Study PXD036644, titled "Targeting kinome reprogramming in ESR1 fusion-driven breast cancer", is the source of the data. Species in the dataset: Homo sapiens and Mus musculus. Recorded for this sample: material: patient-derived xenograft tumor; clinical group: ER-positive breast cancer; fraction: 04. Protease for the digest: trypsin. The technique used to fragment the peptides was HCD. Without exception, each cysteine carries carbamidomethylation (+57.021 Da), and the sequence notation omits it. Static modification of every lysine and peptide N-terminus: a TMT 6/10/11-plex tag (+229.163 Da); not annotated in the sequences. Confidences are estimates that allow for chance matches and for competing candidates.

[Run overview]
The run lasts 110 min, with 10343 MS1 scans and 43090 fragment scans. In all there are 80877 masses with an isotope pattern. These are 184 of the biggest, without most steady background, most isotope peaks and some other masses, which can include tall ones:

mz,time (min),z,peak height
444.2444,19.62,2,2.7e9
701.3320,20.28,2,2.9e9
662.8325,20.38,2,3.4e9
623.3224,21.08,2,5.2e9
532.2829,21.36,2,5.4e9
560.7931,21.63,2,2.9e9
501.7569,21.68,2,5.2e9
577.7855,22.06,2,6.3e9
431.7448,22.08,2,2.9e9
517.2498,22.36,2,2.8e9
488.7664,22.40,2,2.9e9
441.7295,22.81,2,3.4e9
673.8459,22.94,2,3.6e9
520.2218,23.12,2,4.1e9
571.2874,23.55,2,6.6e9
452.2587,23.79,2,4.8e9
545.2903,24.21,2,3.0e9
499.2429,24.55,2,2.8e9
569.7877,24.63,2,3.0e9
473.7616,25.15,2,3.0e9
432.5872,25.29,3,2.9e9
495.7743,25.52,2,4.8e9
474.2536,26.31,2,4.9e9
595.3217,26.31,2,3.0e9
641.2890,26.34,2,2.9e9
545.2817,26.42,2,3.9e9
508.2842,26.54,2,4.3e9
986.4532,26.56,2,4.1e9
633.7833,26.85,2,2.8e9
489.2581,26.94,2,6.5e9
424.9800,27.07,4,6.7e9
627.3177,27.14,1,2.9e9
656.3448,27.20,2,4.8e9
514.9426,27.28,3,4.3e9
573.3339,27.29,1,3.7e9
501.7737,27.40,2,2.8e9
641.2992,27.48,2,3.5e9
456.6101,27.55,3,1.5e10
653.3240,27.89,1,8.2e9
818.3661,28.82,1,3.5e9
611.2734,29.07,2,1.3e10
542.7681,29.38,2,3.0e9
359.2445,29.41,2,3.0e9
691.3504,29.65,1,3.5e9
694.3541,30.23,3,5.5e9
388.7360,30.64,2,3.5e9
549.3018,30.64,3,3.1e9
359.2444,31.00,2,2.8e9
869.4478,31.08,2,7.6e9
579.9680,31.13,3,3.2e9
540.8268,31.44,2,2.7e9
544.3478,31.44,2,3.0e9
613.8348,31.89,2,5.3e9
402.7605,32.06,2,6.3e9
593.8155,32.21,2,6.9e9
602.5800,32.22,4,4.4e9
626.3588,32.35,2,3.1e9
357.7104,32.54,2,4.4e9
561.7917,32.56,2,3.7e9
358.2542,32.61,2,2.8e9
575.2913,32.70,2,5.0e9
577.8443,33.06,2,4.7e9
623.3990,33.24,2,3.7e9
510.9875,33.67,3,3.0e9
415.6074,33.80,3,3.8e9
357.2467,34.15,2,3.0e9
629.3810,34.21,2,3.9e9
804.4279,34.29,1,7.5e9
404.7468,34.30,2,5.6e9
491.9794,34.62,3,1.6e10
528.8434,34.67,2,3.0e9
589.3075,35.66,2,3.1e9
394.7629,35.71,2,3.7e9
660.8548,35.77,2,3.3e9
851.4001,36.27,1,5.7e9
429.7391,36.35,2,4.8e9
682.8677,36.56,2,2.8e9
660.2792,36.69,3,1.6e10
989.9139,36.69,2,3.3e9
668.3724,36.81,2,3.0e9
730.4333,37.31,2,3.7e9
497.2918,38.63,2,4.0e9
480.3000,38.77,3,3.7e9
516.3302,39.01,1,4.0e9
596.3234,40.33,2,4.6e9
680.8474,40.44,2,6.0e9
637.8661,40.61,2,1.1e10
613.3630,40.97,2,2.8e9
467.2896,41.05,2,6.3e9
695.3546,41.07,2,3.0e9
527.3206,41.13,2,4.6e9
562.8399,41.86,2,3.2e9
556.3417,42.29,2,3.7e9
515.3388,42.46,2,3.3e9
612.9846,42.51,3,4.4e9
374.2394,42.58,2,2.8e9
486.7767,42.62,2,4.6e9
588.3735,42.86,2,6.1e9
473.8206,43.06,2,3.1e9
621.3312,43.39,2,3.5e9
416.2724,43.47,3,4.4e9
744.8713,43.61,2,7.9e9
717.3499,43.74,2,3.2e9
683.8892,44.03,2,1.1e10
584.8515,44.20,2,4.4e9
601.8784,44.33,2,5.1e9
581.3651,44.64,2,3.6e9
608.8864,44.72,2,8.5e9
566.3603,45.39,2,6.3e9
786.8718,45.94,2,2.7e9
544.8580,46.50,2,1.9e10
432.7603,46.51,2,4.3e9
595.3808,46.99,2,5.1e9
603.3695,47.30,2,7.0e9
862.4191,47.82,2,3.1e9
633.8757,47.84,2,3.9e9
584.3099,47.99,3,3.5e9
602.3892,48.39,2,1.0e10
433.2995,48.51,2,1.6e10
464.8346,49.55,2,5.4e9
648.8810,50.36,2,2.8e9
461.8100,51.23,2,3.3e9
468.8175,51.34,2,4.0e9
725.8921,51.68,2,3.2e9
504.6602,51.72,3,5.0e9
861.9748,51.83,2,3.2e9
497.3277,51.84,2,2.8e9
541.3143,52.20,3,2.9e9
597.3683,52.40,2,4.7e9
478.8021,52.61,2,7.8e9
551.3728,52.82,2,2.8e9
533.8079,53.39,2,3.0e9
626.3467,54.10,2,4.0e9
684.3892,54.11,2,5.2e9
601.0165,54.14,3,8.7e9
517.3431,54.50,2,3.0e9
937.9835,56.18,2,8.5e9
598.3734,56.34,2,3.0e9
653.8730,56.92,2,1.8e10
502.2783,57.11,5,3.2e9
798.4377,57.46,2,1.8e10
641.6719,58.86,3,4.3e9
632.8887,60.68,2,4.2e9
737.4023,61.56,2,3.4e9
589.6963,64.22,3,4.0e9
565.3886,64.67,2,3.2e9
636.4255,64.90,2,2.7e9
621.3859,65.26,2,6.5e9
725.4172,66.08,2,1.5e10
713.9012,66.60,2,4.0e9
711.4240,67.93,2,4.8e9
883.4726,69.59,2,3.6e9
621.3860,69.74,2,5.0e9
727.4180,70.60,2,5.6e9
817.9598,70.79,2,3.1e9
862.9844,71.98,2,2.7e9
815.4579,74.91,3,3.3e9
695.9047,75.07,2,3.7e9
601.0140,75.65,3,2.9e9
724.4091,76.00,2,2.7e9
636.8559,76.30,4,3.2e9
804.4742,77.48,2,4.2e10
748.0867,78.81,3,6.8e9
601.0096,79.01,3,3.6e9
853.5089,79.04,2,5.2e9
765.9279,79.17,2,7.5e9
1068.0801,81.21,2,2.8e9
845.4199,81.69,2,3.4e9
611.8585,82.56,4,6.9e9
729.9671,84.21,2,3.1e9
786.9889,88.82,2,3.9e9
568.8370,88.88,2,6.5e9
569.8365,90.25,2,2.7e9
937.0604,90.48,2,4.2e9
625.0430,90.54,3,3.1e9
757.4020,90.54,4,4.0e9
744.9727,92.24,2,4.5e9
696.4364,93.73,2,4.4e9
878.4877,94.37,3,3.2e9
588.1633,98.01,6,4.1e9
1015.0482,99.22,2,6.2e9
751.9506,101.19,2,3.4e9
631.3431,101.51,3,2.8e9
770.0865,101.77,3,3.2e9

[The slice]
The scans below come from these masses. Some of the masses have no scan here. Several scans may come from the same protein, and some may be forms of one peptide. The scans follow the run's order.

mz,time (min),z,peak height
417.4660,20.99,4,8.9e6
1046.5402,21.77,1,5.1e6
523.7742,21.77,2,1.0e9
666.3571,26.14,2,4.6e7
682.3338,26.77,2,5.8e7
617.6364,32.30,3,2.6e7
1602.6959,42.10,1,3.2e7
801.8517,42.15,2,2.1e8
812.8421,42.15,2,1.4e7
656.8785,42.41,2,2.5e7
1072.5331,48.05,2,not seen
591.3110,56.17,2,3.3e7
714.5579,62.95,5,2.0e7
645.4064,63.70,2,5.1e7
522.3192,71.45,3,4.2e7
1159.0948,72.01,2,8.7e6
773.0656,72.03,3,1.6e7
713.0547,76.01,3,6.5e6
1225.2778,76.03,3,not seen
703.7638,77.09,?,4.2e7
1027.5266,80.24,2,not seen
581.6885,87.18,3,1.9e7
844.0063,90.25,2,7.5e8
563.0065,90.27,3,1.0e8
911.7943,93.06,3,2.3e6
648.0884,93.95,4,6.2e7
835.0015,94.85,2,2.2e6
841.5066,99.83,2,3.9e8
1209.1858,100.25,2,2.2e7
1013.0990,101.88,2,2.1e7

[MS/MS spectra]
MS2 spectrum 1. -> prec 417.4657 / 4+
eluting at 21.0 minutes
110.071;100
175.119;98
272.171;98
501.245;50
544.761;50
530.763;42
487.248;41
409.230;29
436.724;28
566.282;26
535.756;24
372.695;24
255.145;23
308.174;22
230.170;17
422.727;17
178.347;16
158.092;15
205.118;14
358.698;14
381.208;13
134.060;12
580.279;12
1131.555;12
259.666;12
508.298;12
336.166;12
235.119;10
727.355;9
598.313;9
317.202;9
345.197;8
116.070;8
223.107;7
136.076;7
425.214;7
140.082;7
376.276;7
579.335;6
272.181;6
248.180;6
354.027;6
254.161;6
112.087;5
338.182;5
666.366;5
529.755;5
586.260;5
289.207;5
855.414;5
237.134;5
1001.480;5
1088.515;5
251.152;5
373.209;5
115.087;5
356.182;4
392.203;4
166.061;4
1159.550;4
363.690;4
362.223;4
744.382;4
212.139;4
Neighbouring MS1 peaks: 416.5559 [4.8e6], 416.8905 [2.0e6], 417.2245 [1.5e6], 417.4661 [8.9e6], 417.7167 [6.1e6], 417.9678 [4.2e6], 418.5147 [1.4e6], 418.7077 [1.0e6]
Candidate sequences:
1) N[Deamidated]RNEQESAVHPR (98%)
Protein: Drebrin-like protein (DBNL, Q9UJU6, Homo sapiens)
Ion assignments:
110.071: imm. H
112.087: imm. R-NH3
158.092: y1-NH3
175.119: y1
205.118: y3^2
230.170: whole tag
235.119: HP internal
237.134: VH internal
251.152: b2^2
254.161: y2-H2O
255.145: y2-NH3
272.171: y2
308.174: b3^2
317.202: a1
345.197: b1
363.690: b4-H2O^2
372.695: b4^2
392.203: y3-NH3
409.230: y3
436.724: b5^2
501.245: b6^2
508.298: y4
535.756: b7-H2O^2
544.761: b7^2
579.335: y5
580.279: b8^2
598.313: b3-NH3
666.366: y6
727.355: b4-NH3
744.382: b4
855.414: b5-NH3
1001.480: b6
1088.515: b7
1131.555: a8
1159.550: b8

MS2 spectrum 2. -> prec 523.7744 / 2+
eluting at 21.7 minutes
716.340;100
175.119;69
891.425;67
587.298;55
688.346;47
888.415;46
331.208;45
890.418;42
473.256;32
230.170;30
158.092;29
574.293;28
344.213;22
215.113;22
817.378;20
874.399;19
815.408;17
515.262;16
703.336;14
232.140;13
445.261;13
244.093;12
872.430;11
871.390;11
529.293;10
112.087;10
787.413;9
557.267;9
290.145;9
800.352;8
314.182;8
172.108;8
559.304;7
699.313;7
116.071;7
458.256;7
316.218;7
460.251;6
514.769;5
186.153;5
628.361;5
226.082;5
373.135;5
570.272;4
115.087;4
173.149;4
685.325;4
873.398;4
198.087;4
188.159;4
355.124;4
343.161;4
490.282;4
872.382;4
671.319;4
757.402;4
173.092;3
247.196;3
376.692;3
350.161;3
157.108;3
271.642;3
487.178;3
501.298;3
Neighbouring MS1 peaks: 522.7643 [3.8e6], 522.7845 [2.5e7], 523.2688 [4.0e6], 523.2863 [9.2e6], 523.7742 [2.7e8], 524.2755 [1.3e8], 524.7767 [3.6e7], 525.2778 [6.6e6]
Candidate sequences:
1) NENEVGR (99%)
Protein: GDP-mannose 4,6 dehydratase (GMDS, O60547, Homo sapiens)
Ion assignments:
112.087: imm. R-NH3
157.108: y1-H2O
158.092: y1-NH3
175.119: y1
215.113: y2-NH3
226.082: EN-H2O internal
230.170: whole tag
232.140: y2
244.093: EN internal
314.182: y3-NH3
316.218: a1
331.208: y3
343.161: NEV internal
344.213: b1
355.124: ENE-H2O internal
373.135: ENE internal
445.261: a2
460.251: y4
473.256: b2
514.769: precursor-H2O^2
515.262: precursor-NH3^2
557.267: y5-NH3
559.304: a3
570.272: b3-NH3
574.293: y5
587.298: b3
685.325: y6-H2O
688.346: a4
699.313: b4-NH3
703.336: y6
716.340: b4
787.413: a5
815.408: b5
872.430: b6

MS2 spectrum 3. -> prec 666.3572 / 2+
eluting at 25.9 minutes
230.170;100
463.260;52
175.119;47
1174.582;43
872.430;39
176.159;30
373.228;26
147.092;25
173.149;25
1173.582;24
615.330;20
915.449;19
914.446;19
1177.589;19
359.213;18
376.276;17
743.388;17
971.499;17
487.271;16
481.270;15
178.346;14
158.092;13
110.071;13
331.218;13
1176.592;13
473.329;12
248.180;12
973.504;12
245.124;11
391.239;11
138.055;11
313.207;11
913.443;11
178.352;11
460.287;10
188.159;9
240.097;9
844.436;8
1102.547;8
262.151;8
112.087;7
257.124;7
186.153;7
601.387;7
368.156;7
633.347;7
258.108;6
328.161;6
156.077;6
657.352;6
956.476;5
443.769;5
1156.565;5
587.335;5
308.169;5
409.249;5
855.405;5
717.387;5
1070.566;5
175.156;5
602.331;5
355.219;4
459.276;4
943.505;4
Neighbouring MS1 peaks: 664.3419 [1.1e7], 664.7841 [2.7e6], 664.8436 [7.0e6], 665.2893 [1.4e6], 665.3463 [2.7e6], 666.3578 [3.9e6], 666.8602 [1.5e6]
Candidate sequences:
1) EQQQEVVSR (99%)
Protein: Drebrin-like protein (DBNL, Q9UJU6, Homo sapiens)
Ion assignments:
112.087: imm. R-NH3
158.092: y1-NH3
175.119: y1
230.170: whole tag
245.124: y2-NH3
262.151: y2
331.218: a1
359.213: b1
459.276: a2
460.287: y4
487.271: b2
587.335: a3
615.330: b3
657.352: precursor-H2O^2
717.387: y6
743.388: b4
844.436: a5
855.405: b5-NH3
872.430: b5
943.505: a6
956.476: y8-NH3
971.499: b6
973.504: y8
1070.566: b7

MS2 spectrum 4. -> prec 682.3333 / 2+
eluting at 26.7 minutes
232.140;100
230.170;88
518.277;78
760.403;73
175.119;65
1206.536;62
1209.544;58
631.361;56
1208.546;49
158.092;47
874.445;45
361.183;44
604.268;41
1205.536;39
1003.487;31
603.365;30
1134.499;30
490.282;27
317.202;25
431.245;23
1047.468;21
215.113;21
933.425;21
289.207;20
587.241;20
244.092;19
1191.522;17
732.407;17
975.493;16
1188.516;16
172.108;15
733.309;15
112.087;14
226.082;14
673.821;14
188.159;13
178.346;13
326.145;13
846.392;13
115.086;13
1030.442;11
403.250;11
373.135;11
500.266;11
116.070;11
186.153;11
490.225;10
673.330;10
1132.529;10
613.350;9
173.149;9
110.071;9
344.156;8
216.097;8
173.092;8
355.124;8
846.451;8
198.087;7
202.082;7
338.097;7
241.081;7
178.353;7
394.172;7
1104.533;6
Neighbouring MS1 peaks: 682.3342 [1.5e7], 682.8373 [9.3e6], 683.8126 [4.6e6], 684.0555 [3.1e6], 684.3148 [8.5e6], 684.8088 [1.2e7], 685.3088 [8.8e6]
Candidate sequences:
1) SNSLENEEGR (99%)
Protein: Trafficking protein particle complex subunit 8 (TRAPPC8, Q9Y2L5, Homo sapiens)
Ion assignments:
112.087: imm. R-NH3
158.092: y1-NH3
175.119: y1
202.082: NS internal
215.113: y2-NH3
216.097: EN-CO internal
226.082: EN-H2O internal
230.170: whole tag
232.140: y2
244.092: EN internal
289.207: a1
317.202: b1
344.156: y3-NH3
355.124: ENE-H2O internal
361.183: y3
373.135: ENE internal
403.250: a2
431.245: b2
490.225: y4
490.282: a3
500.266: b3-H2O
518.277: b3
587.241: y5-NH3
603.365: a4
604.268: y5
613.350: b4-H2O
631.361: b4
673.330: precursor-H2O^2
673.821: precursor-NH3^2
732.407: a5
733.309: y6
760.403: b5
846.392: y7
846.451: a6
874.445: b6
933.425: y8
975.493: a7
1003.487: b7
1030.442: y9-NH3
1047.468: y9
1104.533: a8
1132.529: b8

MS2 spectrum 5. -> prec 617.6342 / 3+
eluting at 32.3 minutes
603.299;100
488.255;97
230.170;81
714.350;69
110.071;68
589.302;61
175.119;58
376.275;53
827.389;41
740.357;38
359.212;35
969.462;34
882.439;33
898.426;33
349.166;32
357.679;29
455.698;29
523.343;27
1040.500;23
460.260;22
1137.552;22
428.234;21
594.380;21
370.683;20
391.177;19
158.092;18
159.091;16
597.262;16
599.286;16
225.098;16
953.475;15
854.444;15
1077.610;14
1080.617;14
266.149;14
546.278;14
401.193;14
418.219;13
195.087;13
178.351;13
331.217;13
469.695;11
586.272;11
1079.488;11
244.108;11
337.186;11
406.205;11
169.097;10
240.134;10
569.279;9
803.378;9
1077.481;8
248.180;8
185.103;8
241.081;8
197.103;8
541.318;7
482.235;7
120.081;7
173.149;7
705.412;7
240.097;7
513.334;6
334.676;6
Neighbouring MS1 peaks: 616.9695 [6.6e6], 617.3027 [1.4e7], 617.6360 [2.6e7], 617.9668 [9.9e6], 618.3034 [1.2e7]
Candidate sequences:
1) EEEPPAAASHGQGWR (99%)
Protein: Isoform 3 of Seipin (BSCL2, Q96G97-4, Homo sapiens)
Ion assignments:
110.071: imm. H
158.092: y1-NH3
159.091: imm. W
169.097: PA internal
175.119: y1
195.087: HG internal
197.103: SH-CO internal
225.098: SH internal
230.170: whole tag
240.134: PAA internal
244.108: GW internal
266.149: PPA internal
331.217: a1
337.186: PPAA internal
359.212: b1
370.683: y6^2
401.193: y3-NH3
418.219: y3
460.260: a2
488.255: b2
546.278: y4
569.279: y11^2
586.272: y5-NH3
589.302: a3
599.286: b3-H2O
603.299: y5
714.350: b4
740.357: y6
827.389: y7
854.444: a6
882.439: b6
898.426: y8
953.475: b7
969.462: y9
1040.500: y10
1137.552: y11

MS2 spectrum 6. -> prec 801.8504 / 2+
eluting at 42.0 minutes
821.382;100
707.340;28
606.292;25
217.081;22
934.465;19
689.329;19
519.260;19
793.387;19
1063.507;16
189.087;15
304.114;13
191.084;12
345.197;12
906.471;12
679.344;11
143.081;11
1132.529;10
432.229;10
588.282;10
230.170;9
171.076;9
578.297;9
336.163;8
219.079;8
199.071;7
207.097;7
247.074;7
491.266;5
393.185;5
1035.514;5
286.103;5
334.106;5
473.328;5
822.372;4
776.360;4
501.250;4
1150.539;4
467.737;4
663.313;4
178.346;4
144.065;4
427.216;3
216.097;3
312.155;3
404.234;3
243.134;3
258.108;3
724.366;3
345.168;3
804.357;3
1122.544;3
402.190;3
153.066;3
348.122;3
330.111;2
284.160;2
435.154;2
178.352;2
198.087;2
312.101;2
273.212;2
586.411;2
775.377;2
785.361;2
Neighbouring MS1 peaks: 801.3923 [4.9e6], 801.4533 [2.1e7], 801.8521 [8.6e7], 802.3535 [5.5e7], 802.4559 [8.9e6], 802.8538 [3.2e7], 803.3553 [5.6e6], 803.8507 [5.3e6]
Candidate sequences:
1) DSSSTNLESMDTS (99%)
Protein: Cullin-associated NEDD8-dissociated protein 1 (CAND1, Q86VP6, Homo sapiens)
Ion assignments:
189.087: y2-H2O
191.084: SM-CO internal
198.087: TN-H2O internal
199.071: ES-H2O internal
207.097: y2
216.097: TN internal
217.081: ES internal
219.079: SM internal
230.170: whole tag
243.134: LE internal
247.074: MD internal
304.114: y3-H2O
330.111: ESM-H2O internal
334.106: SMD internal
345.197: b1
348.122: ESM internal
404.234: a2
432.229: b2
435.154: y4-H2O
491.266: a3
501.250: b3-H2O
519.260: b3
578.297: a4
588.282: b4-H2O
606.292: b4
679.344: a5
689.329: b5-H2O
707.340: b5
793.387: a6
804.357: b6-NH3
821.382: b6
906.471: a7
934.465: b7
1035.514: a8
1063.507: b8
1122.544: a9
1132.529: b9-H2O
1150.539: b9

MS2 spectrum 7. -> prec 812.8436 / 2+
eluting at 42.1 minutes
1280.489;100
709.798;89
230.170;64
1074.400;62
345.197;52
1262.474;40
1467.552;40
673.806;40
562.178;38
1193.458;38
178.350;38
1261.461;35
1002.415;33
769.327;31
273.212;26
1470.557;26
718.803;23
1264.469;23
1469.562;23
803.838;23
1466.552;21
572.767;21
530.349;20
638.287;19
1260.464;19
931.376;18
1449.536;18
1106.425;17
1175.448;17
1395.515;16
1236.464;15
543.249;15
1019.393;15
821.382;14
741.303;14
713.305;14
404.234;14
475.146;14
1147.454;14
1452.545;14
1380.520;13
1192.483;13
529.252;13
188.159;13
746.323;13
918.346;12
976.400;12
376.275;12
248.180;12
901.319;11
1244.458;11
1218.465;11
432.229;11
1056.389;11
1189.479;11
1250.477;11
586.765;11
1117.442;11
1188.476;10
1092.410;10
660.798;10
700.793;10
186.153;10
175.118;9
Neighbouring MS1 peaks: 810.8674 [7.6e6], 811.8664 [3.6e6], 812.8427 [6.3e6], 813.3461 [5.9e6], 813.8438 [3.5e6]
Against scan 6, this peptide measures about 21.99 Da heavier. The peaks in common include scan 6's b1, b2 and b6.
Candidate sequences:
1) DSSSTNLESMDTS, carrying a sodium ion in place of a proton (+21.982 Da) at an undetermined site (90%)
Protein: Cullin-associated NEDD8-dissociated protein 1 (CAND1, Q86VP6, Homo sapiens)
Ion assignments:
230.170: whole tag
345.197: b1
404.234: a2
432.229: b2
475.146: y4
562.178: y5
803.838: precursor-H2O^2
821.382: b6
901.319: y8-NH3
918.346: y8
1019.393: y9
1106.425: y10
1175.448: y11-H2O
1193.458: y11
1262.474: y12-H2O
1280.489: y12

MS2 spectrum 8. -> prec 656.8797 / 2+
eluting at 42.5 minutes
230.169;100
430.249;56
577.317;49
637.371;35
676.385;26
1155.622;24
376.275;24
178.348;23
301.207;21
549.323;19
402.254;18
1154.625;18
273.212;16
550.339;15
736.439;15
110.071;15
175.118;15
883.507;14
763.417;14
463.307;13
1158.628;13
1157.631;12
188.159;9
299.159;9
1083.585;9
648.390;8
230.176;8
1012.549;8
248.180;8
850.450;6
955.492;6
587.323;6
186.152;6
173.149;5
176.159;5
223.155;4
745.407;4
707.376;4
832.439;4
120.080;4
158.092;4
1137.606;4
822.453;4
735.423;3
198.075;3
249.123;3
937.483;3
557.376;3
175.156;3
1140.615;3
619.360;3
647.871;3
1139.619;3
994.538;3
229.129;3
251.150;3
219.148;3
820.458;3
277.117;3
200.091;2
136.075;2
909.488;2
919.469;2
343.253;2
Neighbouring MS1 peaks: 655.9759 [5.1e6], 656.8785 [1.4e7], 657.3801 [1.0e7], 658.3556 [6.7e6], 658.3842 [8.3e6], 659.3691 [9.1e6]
Candidate sequences:
1) AEFVSSSK (99%)
Protein: Leucine zipper transcription factor-like protein 1 (Lztfl1, Q9JHQ5, Mus musculus)
Ion assignments:
120.080: imm. F
230.169: whole tag
249.123: EF-CO internal
273.212: a1
277.117: EF internal
301.207: b1
376.275: y1
402.254: a2
430.249: b2
463.307: y2
549.323: a3
550.339: y3
577.317: b3
619.360: y4-H2O
637.371: y4
647.871: precursor-H2O^2
648.390: a4
676.385: b4
735.423: a5
736.439: y5
745.407: b5-H2O
763.417: b5
822.453: a6
832.439: b6-H2O
850.450: b6
883.507: y6
909.488: a7
919.469: b7-H2O
937.483: b7
994.538: y7-H2O
1012.549: y7

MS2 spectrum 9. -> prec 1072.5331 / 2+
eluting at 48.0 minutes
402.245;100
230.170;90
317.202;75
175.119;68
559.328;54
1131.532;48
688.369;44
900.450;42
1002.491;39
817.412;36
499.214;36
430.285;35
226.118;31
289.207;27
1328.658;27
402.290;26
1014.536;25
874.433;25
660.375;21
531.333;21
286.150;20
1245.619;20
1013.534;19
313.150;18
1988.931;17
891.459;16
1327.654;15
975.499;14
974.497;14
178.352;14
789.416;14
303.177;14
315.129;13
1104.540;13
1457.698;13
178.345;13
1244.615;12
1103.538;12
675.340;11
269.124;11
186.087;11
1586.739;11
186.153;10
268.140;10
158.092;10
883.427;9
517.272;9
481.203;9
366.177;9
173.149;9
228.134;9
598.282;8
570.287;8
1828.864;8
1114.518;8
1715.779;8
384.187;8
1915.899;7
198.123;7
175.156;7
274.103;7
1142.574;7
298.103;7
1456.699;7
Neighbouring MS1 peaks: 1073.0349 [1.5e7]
Candidate sequences:
1) SLEEEGQELPQSADVQR (99%)
Protein: Nestin (NES, P48681, Homo sapiens)
Ion assignments:
158.092: y1-NH3
175.119: y1
186.087: GQ internal
198.123: PQ-CO internal
226.118: PQ internal
228.134: VQ internal
230.170: whole tag
274.103: SAD internal
286.150: y2-NH3
289.207: a1
303.177: y2
313.150: PQS internal
315.129: EGQ internal
317.202: b1
384.187: PQSA internal
402.245: y3
402.290: a2
430.285: b2
499.214: PQSAD internal
517.272: y4
531.333: a3
559.328: b3
598.282: PQSADV internal
660.375: a4
675.340: y6
688.369: b4
789.416: a5
817.412: b5
874.433: b6
883.427: y8-NH3
900.450: y8
974.497: a7
975.499: a7 iso1
1002.491: b7
1013.534: y9
1103.538: a8
1104.540: a8 iso1
1131.532: b8
1142.574: y10
1244.615: b9
1327.654: y12
1456.699: y13

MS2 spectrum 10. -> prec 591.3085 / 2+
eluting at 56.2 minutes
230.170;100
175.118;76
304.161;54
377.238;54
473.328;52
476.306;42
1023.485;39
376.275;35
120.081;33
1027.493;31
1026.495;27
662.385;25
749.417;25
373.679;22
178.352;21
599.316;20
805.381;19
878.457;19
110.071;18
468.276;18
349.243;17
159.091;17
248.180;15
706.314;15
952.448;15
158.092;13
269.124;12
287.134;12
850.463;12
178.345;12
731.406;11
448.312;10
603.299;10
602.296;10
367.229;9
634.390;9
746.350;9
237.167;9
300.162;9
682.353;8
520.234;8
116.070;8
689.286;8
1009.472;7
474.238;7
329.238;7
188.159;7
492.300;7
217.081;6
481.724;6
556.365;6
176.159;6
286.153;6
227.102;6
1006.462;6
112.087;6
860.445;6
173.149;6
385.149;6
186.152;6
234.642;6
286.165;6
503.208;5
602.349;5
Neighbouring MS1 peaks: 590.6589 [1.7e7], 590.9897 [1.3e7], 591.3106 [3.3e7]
Candidate sequences:
1) FVWSEER (99%)
Protein: Protein shisa-5 (SHISA5, Q8N114, Homo sapiens)
Ion assignments:
112.087: imm. R-NH3
120.081: imm. F
158.092: y1-NH3
159.091: imm. W
175.118: y1
217.081: SE internal
230.170: whole tag
286.153: y2-H2O
287.134: y2-NH3
304.161: y2
349.243: a1
377.238: b1
448.312: a2
476.306: b2
503.208: y4-NH3
520.234: y4
634.390: a3
662.385: b3
689.286: y5-NH3
706.314: y5
731.406: b4-H2O
749.417: b4
805.381: y6
850.463: a5
860.445: b5-H2O
878.457: b5

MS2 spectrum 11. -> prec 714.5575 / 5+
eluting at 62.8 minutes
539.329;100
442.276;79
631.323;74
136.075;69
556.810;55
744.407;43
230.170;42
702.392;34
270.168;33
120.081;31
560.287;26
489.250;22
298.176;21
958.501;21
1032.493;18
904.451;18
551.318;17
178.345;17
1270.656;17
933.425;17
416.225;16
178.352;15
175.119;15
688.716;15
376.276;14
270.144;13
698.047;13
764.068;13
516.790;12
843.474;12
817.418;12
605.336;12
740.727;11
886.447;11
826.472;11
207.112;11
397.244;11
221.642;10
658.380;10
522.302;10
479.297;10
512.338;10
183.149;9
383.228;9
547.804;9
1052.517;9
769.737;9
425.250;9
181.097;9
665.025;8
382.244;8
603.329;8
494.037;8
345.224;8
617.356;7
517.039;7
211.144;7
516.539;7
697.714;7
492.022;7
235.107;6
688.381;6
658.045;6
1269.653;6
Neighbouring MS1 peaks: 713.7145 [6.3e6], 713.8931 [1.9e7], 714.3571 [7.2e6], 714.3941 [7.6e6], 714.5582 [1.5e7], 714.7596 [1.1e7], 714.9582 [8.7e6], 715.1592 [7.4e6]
Candidate sequences: no peptide assigned

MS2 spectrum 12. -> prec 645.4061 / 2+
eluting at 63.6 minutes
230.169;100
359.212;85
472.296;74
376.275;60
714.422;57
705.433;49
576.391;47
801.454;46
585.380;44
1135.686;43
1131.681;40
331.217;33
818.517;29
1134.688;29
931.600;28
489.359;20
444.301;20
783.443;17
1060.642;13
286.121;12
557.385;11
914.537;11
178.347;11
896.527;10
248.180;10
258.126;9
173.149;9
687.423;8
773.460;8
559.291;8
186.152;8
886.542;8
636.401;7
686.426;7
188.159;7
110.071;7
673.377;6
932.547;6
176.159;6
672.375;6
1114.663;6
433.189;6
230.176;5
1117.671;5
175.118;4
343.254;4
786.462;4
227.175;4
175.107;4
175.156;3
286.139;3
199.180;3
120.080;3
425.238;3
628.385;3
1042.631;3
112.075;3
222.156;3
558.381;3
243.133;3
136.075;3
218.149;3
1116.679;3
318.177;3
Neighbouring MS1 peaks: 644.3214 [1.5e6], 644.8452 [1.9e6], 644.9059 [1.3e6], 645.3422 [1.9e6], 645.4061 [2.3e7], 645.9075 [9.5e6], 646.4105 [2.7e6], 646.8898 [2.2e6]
Candidate sequences:
1) EILESLK (45%)
2) ELIESIK (45%)
Protein: Nestin (NES, P48681, Homo sapiens) (or a close relative)
Ion assignments (top candidate):
199.180: IL-CO internal
227.175: IL internal
230.169: whole tag
243.133: LE internal
331.217: a1
359.212: b1
376.275: y1
444.301: a2
472.296: b2
489.359: y2
557.385: a3
558.381: y3-H2O
576.391: y3
585.380: b3
636.401: precursor-H2O^2
686.426: a4
687.423: y4-H2O
705.433: y4
714.422: b4
773.460: a5
783.443: b5-H2O
801.454: b5
818.517: y5
886.542: a6
896.527: b6-H2O
914.537: b6
931.600: y6

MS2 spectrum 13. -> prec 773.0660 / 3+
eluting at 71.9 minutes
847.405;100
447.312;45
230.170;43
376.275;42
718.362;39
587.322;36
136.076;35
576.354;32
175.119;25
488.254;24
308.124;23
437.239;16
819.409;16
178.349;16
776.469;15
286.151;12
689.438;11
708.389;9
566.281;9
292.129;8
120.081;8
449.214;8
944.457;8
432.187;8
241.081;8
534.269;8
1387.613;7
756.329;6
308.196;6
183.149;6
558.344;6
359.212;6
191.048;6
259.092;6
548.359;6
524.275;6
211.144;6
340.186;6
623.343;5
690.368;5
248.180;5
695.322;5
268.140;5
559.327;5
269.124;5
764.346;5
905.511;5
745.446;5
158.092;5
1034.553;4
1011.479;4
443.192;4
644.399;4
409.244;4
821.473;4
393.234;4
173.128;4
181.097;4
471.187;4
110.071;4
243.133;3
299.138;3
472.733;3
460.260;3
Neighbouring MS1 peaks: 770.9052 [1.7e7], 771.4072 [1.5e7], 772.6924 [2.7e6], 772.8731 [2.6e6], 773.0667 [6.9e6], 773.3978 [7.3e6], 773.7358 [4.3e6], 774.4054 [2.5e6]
Candidate sequences:
1) EEVMEPPLEEESLEAK (99%)
Protein: Nestin (NES, P48681, Homo sapiens)
Ion assignments:
183.149: PL-CO internal
211.144: PL internal
230.170: whole tag
241.081: EE-H2O internal
243.133: LE internal
259.092: EE internal
308.196: PPL internal
340.186: PLE internal
359.212: b1
376.275: y1
437.239: EPPL internal
447.312: y2
460.260: a2
488.254: b2
558.344: y3-H2O
559.327: a3
566.281: PPLEE internal
576.354: y3
587.322: b3
689.438: y4
690.368: a4
695.322: PPLEEE internal
718.362: b4
776.469: y5
819.409: a5
847.405: b5
905.511: y6
944.457: b6
1034.553: y7

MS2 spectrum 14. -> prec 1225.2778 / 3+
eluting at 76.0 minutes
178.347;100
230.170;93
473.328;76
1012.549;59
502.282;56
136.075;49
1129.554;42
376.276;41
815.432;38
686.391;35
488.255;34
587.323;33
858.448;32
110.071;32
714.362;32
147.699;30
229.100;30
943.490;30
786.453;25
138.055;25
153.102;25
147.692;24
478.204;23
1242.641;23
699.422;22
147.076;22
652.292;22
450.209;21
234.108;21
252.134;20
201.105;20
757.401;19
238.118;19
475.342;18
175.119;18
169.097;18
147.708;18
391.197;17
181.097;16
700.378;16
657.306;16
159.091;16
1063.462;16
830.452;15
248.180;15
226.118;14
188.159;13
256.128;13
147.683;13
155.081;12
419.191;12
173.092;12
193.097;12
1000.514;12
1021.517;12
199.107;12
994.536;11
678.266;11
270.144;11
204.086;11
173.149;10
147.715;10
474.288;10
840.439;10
Candidate sequences:
1) EEVVEQGELNATEEVWIPGEGHPESPEPK (90%)
Protein: Nestin (NES, P48681, Homo sapiens)
Ion assignments:
110.071: imm. H
159.091: imm. W
230.170: whole tag
376.276: y1
473.328: y2
478.204: PGEGH internal
488.255: b2
587.323: b3
686.391: b4
699.422: y4
786.453: y5
815.432: b5
943.490: b6
994.536: y7-H2O
1000.514: b7
1012.549: y7
1129.554: b8
1242.641: b9

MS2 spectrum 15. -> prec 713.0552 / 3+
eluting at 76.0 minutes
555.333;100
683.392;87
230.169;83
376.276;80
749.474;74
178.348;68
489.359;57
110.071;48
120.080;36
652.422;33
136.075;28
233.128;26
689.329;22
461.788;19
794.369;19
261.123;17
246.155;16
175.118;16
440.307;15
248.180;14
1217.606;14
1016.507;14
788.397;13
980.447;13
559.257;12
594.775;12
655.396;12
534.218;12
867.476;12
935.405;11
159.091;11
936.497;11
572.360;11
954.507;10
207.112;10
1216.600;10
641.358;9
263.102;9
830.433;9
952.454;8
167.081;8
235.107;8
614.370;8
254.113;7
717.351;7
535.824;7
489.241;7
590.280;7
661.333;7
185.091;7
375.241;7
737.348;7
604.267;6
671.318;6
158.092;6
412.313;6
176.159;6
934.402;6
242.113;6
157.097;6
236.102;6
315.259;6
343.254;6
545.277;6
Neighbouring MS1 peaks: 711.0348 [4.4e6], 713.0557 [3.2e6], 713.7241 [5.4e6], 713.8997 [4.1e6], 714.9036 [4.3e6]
Candidate sequences:
1) PLDQPSSFDATPYIK (99%)
Protein: Cullin-associated NEDD8-dissociated protein 1 (CAND1, Q86VP6, Homo sapiens)
Ion assignments:
120.080: imm. F
136.075: imm. Y
157.097: PS-CO internal
167.081: PS-H2O internal
185.091: PS internal
207.112: SF-CO internal
230.169: whole tag
233.128: PY-CO internal
235.107: SF internal
261.123: PY internal
263.102: FD internal
375.241: y4^2
376.276: y1
412.313: a2
440.307: b2
489.359: y2
534.218: PSSFD internal
555.333: b3
652.422: y3
655.396: a4
683.392: b4
749.474: y4
867.476: b6
936.497: b7-H2O
954.507: b7
1216.600: b9
1217.606: b9 iso1

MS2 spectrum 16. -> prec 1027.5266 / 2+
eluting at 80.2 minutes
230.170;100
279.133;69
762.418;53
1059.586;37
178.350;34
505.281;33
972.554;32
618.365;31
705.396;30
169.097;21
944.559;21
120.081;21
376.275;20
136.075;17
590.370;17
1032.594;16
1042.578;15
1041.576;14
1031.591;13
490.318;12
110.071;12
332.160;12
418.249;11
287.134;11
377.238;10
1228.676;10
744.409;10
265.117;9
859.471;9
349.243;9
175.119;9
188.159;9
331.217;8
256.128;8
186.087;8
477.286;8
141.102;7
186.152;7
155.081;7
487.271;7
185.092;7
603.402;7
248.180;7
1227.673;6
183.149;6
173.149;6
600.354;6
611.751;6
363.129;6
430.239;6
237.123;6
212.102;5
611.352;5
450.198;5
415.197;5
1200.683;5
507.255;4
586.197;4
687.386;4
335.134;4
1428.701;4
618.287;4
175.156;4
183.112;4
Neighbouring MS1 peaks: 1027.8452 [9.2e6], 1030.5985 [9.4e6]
Candidate sequences:
1) TSSISGPLSPAYTGQVPY (90%)
Protein: Isoform 2 of Spectrin beta chain, non-erythrocytic 1 (SPTBN1, Q01082-3, Homo sapiens) (or a close relative)
Ion assignments:
136.075: imm. Y
141.102: PA-CO internal
155.081: GP internal
169.097: PA internal
185.092: SP internal
186.087: GQ internal
230.170: whole tag
237.123: YT-CO internal
256.128: SPA internal
265.117: YT internal
279.133: y2
287.134: TGQ internal
331.217: b1
332.160: PAY internal
418.249: b2
450.198: YTGQ internal
477.286: a3
487.271: b3-H2O
505.281: b3
590.370: a4
600.354: b4-H2O
618.287: PAYTGQ internal
618.365: b4
687.386: b5-H2O
705.396: b5
744.409: b6-H2O
762.418: b6
859.471: b7
944.559: a8
972.554: b8
1031.591: a9
1032.594: a9 iso1
1041.576: b9-H2O
1042.578: b9-H2O iso1
1059.586: b9
1227.673: b11

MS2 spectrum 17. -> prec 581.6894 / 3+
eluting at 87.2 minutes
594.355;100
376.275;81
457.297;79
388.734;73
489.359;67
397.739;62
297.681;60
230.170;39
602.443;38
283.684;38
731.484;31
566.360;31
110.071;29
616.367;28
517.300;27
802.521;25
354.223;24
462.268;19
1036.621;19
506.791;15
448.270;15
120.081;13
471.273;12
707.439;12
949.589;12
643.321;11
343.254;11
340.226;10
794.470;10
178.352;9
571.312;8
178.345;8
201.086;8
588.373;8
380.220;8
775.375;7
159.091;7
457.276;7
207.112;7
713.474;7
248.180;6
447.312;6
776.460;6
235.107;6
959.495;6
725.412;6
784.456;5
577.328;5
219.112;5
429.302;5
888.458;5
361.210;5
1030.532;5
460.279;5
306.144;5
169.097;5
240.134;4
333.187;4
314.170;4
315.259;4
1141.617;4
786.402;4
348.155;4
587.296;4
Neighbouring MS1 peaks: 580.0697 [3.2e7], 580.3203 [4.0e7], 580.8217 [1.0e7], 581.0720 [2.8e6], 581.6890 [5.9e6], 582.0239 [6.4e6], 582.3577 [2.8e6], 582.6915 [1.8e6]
Candidate sequences:
1) LNHLSFAELLK (99%)
Protein: Trafficking protein particle complex subunit 8 (TRAPPC8, Q9Y2L5, Homo sapiens)
Ion assignments:
110.071: imm. H
120.081: imm. F
201.086: AE internal
207.112: SF-CO internal
219.112: FA internal
230.170: whole tag
235.107: SF internal
297.681: b3^2
306.144: SFA internal
314.170: AEL internal
315.259: a1
343.254: b1
348.155: FAE internal
354.223: b4^2
376.275: y1
388.734: b5-H2O^2
397.739: b5^2
429.302: a2
457.297: b2
462.268: b6-H2O^2
471.273: b6^2
489.359: y2
506.791: b7^2
566.360: a3
571.312: b8^2
577.328: b3-NH3
594.355: b3
602.443: y3
707.439: b4
713.474: y4-H2O
731.484: y4
776.460: b5-H2O
794.470: b5
802.521: y5
949.589: y6
1036.621: y7
1141.617: b8

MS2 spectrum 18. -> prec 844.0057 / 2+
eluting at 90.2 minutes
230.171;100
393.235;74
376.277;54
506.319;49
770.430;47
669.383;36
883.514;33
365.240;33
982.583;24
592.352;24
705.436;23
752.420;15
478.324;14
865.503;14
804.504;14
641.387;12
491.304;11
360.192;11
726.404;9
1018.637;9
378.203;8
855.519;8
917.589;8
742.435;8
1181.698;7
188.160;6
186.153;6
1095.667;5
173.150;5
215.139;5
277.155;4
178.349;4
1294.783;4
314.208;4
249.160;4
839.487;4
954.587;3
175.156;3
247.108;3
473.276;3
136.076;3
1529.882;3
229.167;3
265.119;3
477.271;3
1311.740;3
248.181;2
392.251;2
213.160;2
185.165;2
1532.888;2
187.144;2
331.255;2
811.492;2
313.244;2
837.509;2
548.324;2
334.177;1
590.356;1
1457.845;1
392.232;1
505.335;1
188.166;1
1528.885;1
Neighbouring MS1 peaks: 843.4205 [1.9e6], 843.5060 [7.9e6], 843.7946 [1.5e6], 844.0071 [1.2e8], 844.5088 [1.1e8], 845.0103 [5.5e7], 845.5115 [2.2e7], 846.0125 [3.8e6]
Candidate sequences:
1) YLYTLVITDK (99%)
Protein: Large ribosomal subunit protein eL38 (RPL38, P63173, Homo sapiens)
Ion assignments:
136.076: imm. Y
185.165: LV-CO internal
187.144: TL-CO internal
213.160: LV internal
215.139: TL internal
230.171: whole tag
247.108: YT-H2O internal
249.160: LY-CO internal
265.119: YT internal
277.155: LY internal
314.208: TLV internal
360.192: LYT-H2O internal
365.240: a1
376.277: y1
378.203: LYT internal
393.235: b1
477.271: YTLV internal
478.324: a2
491.304: y2
506.319: b2
592.352: y3
641.387: a3
669.383: b3
705.436: y4
742.435: a4
752.420: b4-H2O
770.430: b4
804.504: y5
855.519: a5
865.503: b5-H2O
883.514: b5
917.589: y6
954.587: a6
982.583: b6
1018.637: y7
1095.667: b7
1181.698: y8
1294.783: y9
1311.740: b9

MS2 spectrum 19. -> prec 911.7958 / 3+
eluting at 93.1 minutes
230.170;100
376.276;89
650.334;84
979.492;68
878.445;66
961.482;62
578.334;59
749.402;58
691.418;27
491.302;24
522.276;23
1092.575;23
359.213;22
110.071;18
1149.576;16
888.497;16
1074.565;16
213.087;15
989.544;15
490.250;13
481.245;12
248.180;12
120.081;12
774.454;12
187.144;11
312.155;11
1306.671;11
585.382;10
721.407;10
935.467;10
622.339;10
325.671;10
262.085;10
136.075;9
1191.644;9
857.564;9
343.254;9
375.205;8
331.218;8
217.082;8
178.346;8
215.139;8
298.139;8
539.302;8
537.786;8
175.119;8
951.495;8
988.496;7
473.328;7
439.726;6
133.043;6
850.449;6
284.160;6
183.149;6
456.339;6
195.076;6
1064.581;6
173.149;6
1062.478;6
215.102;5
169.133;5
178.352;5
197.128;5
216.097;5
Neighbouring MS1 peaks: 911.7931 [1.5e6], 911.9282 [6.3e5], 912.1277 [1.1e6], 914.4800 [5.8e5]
Candidate sequences:
1) EYQVETIVDTLCTNM[Oxidation]LSDK (99%)
Protein: Cullin-associated NEDD8-dissociated protein 1 (CAND1, Q86VP6, Homo sapiens)
Ion assignments:
133.043: imm. C(cam)
136.075: imm. Y
187.144: TI-CO internal
197.128: TI-H2O internal
215.102: VD internal
215.139: TI internal
216.097: TN internal
217.082: DT internal
230.170: whole tag
262.085: CT internal
331.218: a1
359.213: b1
376.276: y1
491.302: y2
522.276: b2
578.334: y3
622.339: a3
650.334: b3
691.418: y4
721.407: a4
749.402: b4
774.454: y5-CH4SO
850.449: a5
878.445: b5
888.497: y6-CH4SO
935.467: y6-NH3
951.495: a6
961.482: b6-H2O
979.492: b6
989.544: y7-CH4SO
1064.581: a7
1074.565: b7-H2O
1092.575: b7
1149.576: y8-CH4SO
1191.644: b8
1306.671: b9

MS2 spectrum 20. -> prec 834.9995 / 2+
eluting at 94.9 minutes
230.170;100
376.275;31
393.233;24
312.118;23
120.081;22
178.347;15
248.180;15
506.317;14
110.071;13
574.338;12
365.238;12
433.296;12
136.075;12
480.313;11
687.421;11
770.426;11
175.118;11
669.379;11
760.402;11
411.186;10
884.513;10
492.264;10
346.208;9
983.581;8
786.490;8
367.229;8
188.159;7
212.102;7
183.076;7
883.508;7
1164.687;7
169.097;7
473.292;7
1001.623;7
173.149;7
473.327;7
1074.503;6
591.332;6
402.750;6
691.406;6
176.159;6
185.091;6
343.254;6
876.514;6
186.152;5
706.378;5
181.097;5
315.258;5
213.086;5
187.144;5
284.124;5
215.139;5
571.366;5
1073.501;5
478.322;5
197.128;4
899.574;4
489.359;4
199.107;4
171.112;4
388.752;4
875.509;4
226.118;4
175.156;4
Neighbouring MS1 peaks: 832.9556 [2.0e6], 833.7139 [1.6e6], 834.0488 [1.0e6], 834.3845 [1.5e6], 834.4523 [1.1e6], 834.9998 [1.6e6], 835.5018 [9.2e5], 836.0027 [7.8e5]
Against scan 18, the neutral mass is about 18.01 Da lighter. Recurring here: scan 18's b1, b2, b3, b4, b5 and y1. Shifted by that mass: that scan's y2 to 473.292, y3 to 574.338, y4 to 687.421, y5 to 786.490, y6 to 899.574.
Candidate sequences:
1) YLYTLVITD[Dehydrated]K (90%)
Protein: Large ribosomal subunit protein eL38 (RPL38, P63173, Homo sapiens)
Ion assignments:
136.075: imm. Y
230.170: whole tag
365.238: a1
376.275: y1
393.233: b1
473.292: y2
478.322: a2
506.317: b2
574.338: y3
669.379: b3
687.421: y4
770.426: b4
786.490: y5
883.508: b5
899.574: y6

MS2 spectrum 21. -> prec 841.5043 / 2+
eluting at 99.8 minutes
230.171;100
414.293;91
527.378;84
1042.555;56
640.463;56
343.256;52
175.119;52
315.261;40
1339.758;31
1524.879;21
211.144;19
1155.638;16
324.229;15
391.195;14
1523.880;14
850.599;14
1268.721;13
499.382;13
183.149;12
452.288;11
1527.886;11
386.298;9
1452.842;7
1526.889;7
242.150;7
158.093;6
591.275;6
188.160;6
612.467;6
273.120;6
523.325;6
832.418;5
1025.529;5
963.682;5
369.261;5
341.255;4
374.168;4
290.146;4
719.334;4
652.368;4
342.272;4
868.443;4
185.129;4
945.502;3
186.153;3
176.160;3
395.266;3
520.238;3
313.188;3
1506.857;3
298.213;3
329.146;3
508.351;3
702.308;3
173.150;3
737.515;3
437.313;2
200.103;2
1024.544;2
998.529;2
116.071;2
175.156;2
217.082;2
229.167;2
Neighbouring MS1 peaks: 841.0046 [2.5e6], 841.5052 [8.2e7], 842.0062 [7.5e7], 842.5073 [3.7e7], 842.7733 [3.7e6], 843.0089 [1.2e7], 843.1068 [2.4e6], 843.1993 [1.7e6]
Candidate sequences:
1) IALLPLLQAETDR (99%)
Protein: NADH dehydrogenase [ubiquinone] 1 alpha subcomplex subunit 13 (NDUFA13, Q9P0J0, Homo sapiens)
Ion assignments:
158.093: y1-NH3
175.119: y1
183.149: LP-CO internal
185.129: AL internal
200.103: QA internal
211.144: LP internal
217.082: TD internal
230.171: whole tag
242.150: LQ internal
273.120: y2-NH3
290.146: y2
298.213: ALL internal
313.188: LQA internal
315.261: a1
324.229: LLP internal
329.146: QAE internal
343.256: b1
374.168: y3-NH3
386.298: a2
391.195: y3
395.266: ALLP internal
414.293: b2
437.313: LLPL internal
452.288: PLLQ internal
499.382: a3
520.238: y4
523.325: PLLQA internal
527.378: b3
591.275: y5
612.467: a4
640.463: b4
652.368: PLLQAE internal
702.308: y6-NH3
719.334: y6
737.515: b5
832.418: y7
850.599: b6
945.502: y8
963.682: b7
1024.544: y9-H2O
1025.529: y9-NH3
1042.555: y9
1155.638: y10
1268.721: y11
1339.758: y12

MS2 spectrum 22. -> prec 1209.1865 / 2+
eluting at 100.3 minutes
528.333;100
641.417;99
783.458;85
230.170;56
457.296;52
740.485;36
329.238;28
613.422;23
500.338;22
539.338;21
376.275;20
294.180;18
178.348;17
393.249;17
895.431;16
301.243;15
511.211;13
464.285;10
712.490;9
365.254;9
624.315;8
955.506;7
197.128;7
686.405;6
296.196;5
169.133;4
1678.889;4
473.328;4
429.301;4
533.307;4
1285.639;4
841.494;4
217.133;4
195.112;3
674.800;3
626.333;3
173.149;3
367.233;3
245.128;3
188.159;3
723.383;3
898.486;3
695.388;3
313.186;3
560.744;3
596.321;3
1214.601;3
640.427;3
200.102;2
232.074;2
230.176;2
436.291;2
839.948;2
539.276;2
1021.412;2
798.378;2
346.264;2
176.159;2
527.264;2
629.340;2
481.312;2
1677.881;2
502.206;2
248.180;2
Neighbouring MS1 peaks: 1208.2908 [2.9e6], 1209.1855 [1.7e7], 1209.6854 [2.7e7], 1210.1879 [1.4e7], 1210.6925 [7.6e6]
Candidate sequences:
1) VQALVPPVVACVGDPFYK (99%)
Protein: Cullin-associated NEDD8-dissociated protein 1 (CAND1, Q86VP6, Homo sapiens)
Ion assignments:
169.133: VP-CO internal
195.112: PP internal
197.128: VP internal
200.102: QA internal
217.133: PF-CO internal
230.170: whole tag
232.074: AC internal
245.128: PF internal
294.180: VPP internal
296.196: PVV internal
301.243: a1
313.186: QAL internal
329.238: b1
367.233: PVVA internal
376.275: y1
393.249: VPPV internal
429.301: a2
457.296: b2
464.285: PPVVA internal
500.338: a3
527.264: PVVAC internal
528.333: b3
539.338: y2
613.422: a4
624.315: PPVVAC internal
626.333: PVVACV internal
641.417: b4
686.405: y3
712.490: a5
740.485: b5
783.458: y4
898.486: y5
955.506: y6
1214.601: y8
1285.639: y9
1677.881: y13

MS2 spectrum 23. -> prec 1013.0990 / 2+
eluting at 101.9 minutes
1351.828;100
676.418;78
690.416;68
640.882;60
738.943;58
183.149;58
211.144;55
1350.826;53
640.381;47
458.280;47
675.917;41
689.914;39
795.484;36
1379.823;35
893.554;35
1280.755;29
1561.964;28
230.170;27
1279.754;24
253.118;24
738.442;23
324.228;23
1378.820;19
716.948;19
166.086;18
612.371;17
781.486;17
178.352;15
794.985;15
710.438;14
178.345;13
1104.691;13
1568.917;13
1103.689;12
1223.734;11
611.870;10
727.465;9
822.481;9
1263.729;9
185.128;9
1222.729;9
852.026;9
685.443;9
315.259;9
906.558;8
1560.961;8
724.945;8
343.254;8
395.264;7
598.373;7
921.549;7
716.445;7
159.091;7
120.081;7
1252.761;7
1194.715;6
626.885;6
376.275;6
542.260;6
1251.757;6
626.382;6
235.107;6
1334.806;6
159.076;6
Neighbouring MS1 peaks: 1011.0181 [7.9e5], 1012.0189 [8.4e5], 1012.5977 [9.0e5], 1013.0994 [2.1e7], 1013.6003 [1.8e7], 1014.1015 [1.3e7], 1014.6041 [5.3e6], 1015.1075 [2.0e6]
Candidate sequences:
1) IDLRPVLGEGVPILASF (99%)
Protein: Cullin-associated NEDD8-dissociated protein 1 (CAND1, Q86VP6, Homo sapiens)
Ion assignments:
120.081: imm. F
166.086: y1
230.170: whole tag
235.107: y2-H2O
253.118: y2
315.259: a1
324.228: PIL internal
343.254: b1
395.264: PILA internal
458.280: b2
611.870: b9^2
640.381: b10^2
640.882: b10^2 iso1
689.914: b11^2
710.438: b4-NH3
727.465: b4
738.442: b12^2
794.985: b13^2
906.558: b6-NH3
921.549: b16-H2O^2
1222.729: b9
1223.734: b9 iso1
1251.757: a10
1252.761: a10 iso1
1279.754: b10
1280.755: b10 iso1
1350.826: a11
1378.820: b11

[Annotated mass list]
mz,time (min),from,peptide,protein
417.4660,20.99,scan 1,N[Deamidated]RNEQESAVHPR,DBNL
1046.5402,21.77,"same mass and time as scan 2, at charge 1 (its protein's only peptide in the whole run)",NENEVGR,GMDS (rests on one peptide)
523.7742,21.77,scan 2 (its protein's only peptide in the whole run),NENEVGR,GMDS (rests on one peptide)
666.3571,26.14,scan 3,EQQQEVVSR,DBNL
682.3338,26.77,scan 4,SNSLENEEGR,TRAPPC8
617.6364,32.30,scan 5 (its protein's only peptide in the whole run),EEEPPAAASHGQGWR,BSCL2 (rests on one peptide)
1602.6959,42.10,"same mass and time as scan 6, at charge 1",DSSSTNLESMDTS,CAND1
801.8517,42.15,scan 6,DSSSTNLESMDTS,CAND1
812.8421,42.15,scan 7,"DSSSTNLESMDTS and a sodium ion in place of a proton (+21.982 Da), position not fixed by the fragments",CAND1
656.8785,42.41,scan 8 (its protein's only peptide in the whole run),AEFVSSSK,Lztfl1 (rests on one peptide)
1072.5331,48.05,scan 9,SLEEEGQELPQSADVQR,NES
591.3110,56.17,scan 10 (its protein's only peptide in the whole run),FVWSEER,SHISA5 (rests on one peptide)
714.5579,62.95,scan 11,not assigned,-
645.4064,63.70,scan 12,EILESLK (I or L uncertain),NES (or a close relative)
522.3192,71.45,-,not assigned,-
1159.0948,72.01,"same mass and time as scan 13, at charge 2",EEVMEPPLEEESLEAK,NES
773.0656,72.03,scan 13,EEVMEPPLEEESLEAK,NES
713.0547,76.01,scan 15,PLDQPSSFDATPYIK,CAND1
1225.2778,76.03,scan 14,EEVVEQGELNATEEVWIPGEGHPESPEPK,NES
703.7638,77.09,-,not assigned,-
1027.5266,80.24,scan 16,TSSISGPLSPAYTGQVPY,SPTBN1 (or a close relative)
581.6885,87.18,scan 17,LNHLSFAELLK,TRAPPC8
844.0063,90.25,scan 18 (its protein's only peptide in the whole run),YLYTLVITDK,RPL38 (rests on one peptide)
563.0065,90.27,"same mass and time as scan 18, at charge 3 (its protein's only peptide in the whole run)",YLYTLVITDK,RPL38 (rests on one peptide)
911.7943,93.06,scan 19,EYQVETIVDTLCTNM[Oxidation]LSDK,CAND1
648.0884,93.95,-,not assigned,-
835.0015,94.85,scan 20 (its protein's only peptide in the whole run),YLYTLVITD[Dehydrated]K,RPL38 (rests on one peptide)
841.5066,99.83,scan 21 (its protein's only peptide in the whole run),IALLPLLQAETDR,NDUFA13 (rests on one peptide)
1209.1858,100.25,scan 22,VQALVPPVVACVGDPFYK,CAND1
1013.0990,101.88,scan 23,IDLRPVLGEGVPILASF,CAND1

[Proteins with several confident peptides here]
- Scans 1 and 3: 2 peptides of Drebrin-like protein (DBNL, Q9UJU6, Homo sapiens). These scans cover residues 238-258 of its 430 residues.
- Scans 4 and 17: 2 peptides of Trafficking protein particle complex subunit 8 (TRAPPC8, Q9Y2L5, Homo sapiens). These scans cover residues 34-44 and 1088-1097 of its 1435 residues.
- Scans 6, 7, 15, 19, 22 and 23: 5 peptides of Cullin-associated NEDD8-dissociated protein 1 (CAND1, Q86VP6, Homo sapiens). These scans cover residues 81-99, 517-534, 552-566, 642-658 and 1218-1230 of its 1230 residues.
- Scans 9, 12, 13 and 14: 4 peptides of Nestin (NES, P48681, Homo sapiens). These scans cover residues 824-830, 934-950, 992-1020 and 1117-1132 of its 1621 residues. 1 of the peptides could also come from a close relative.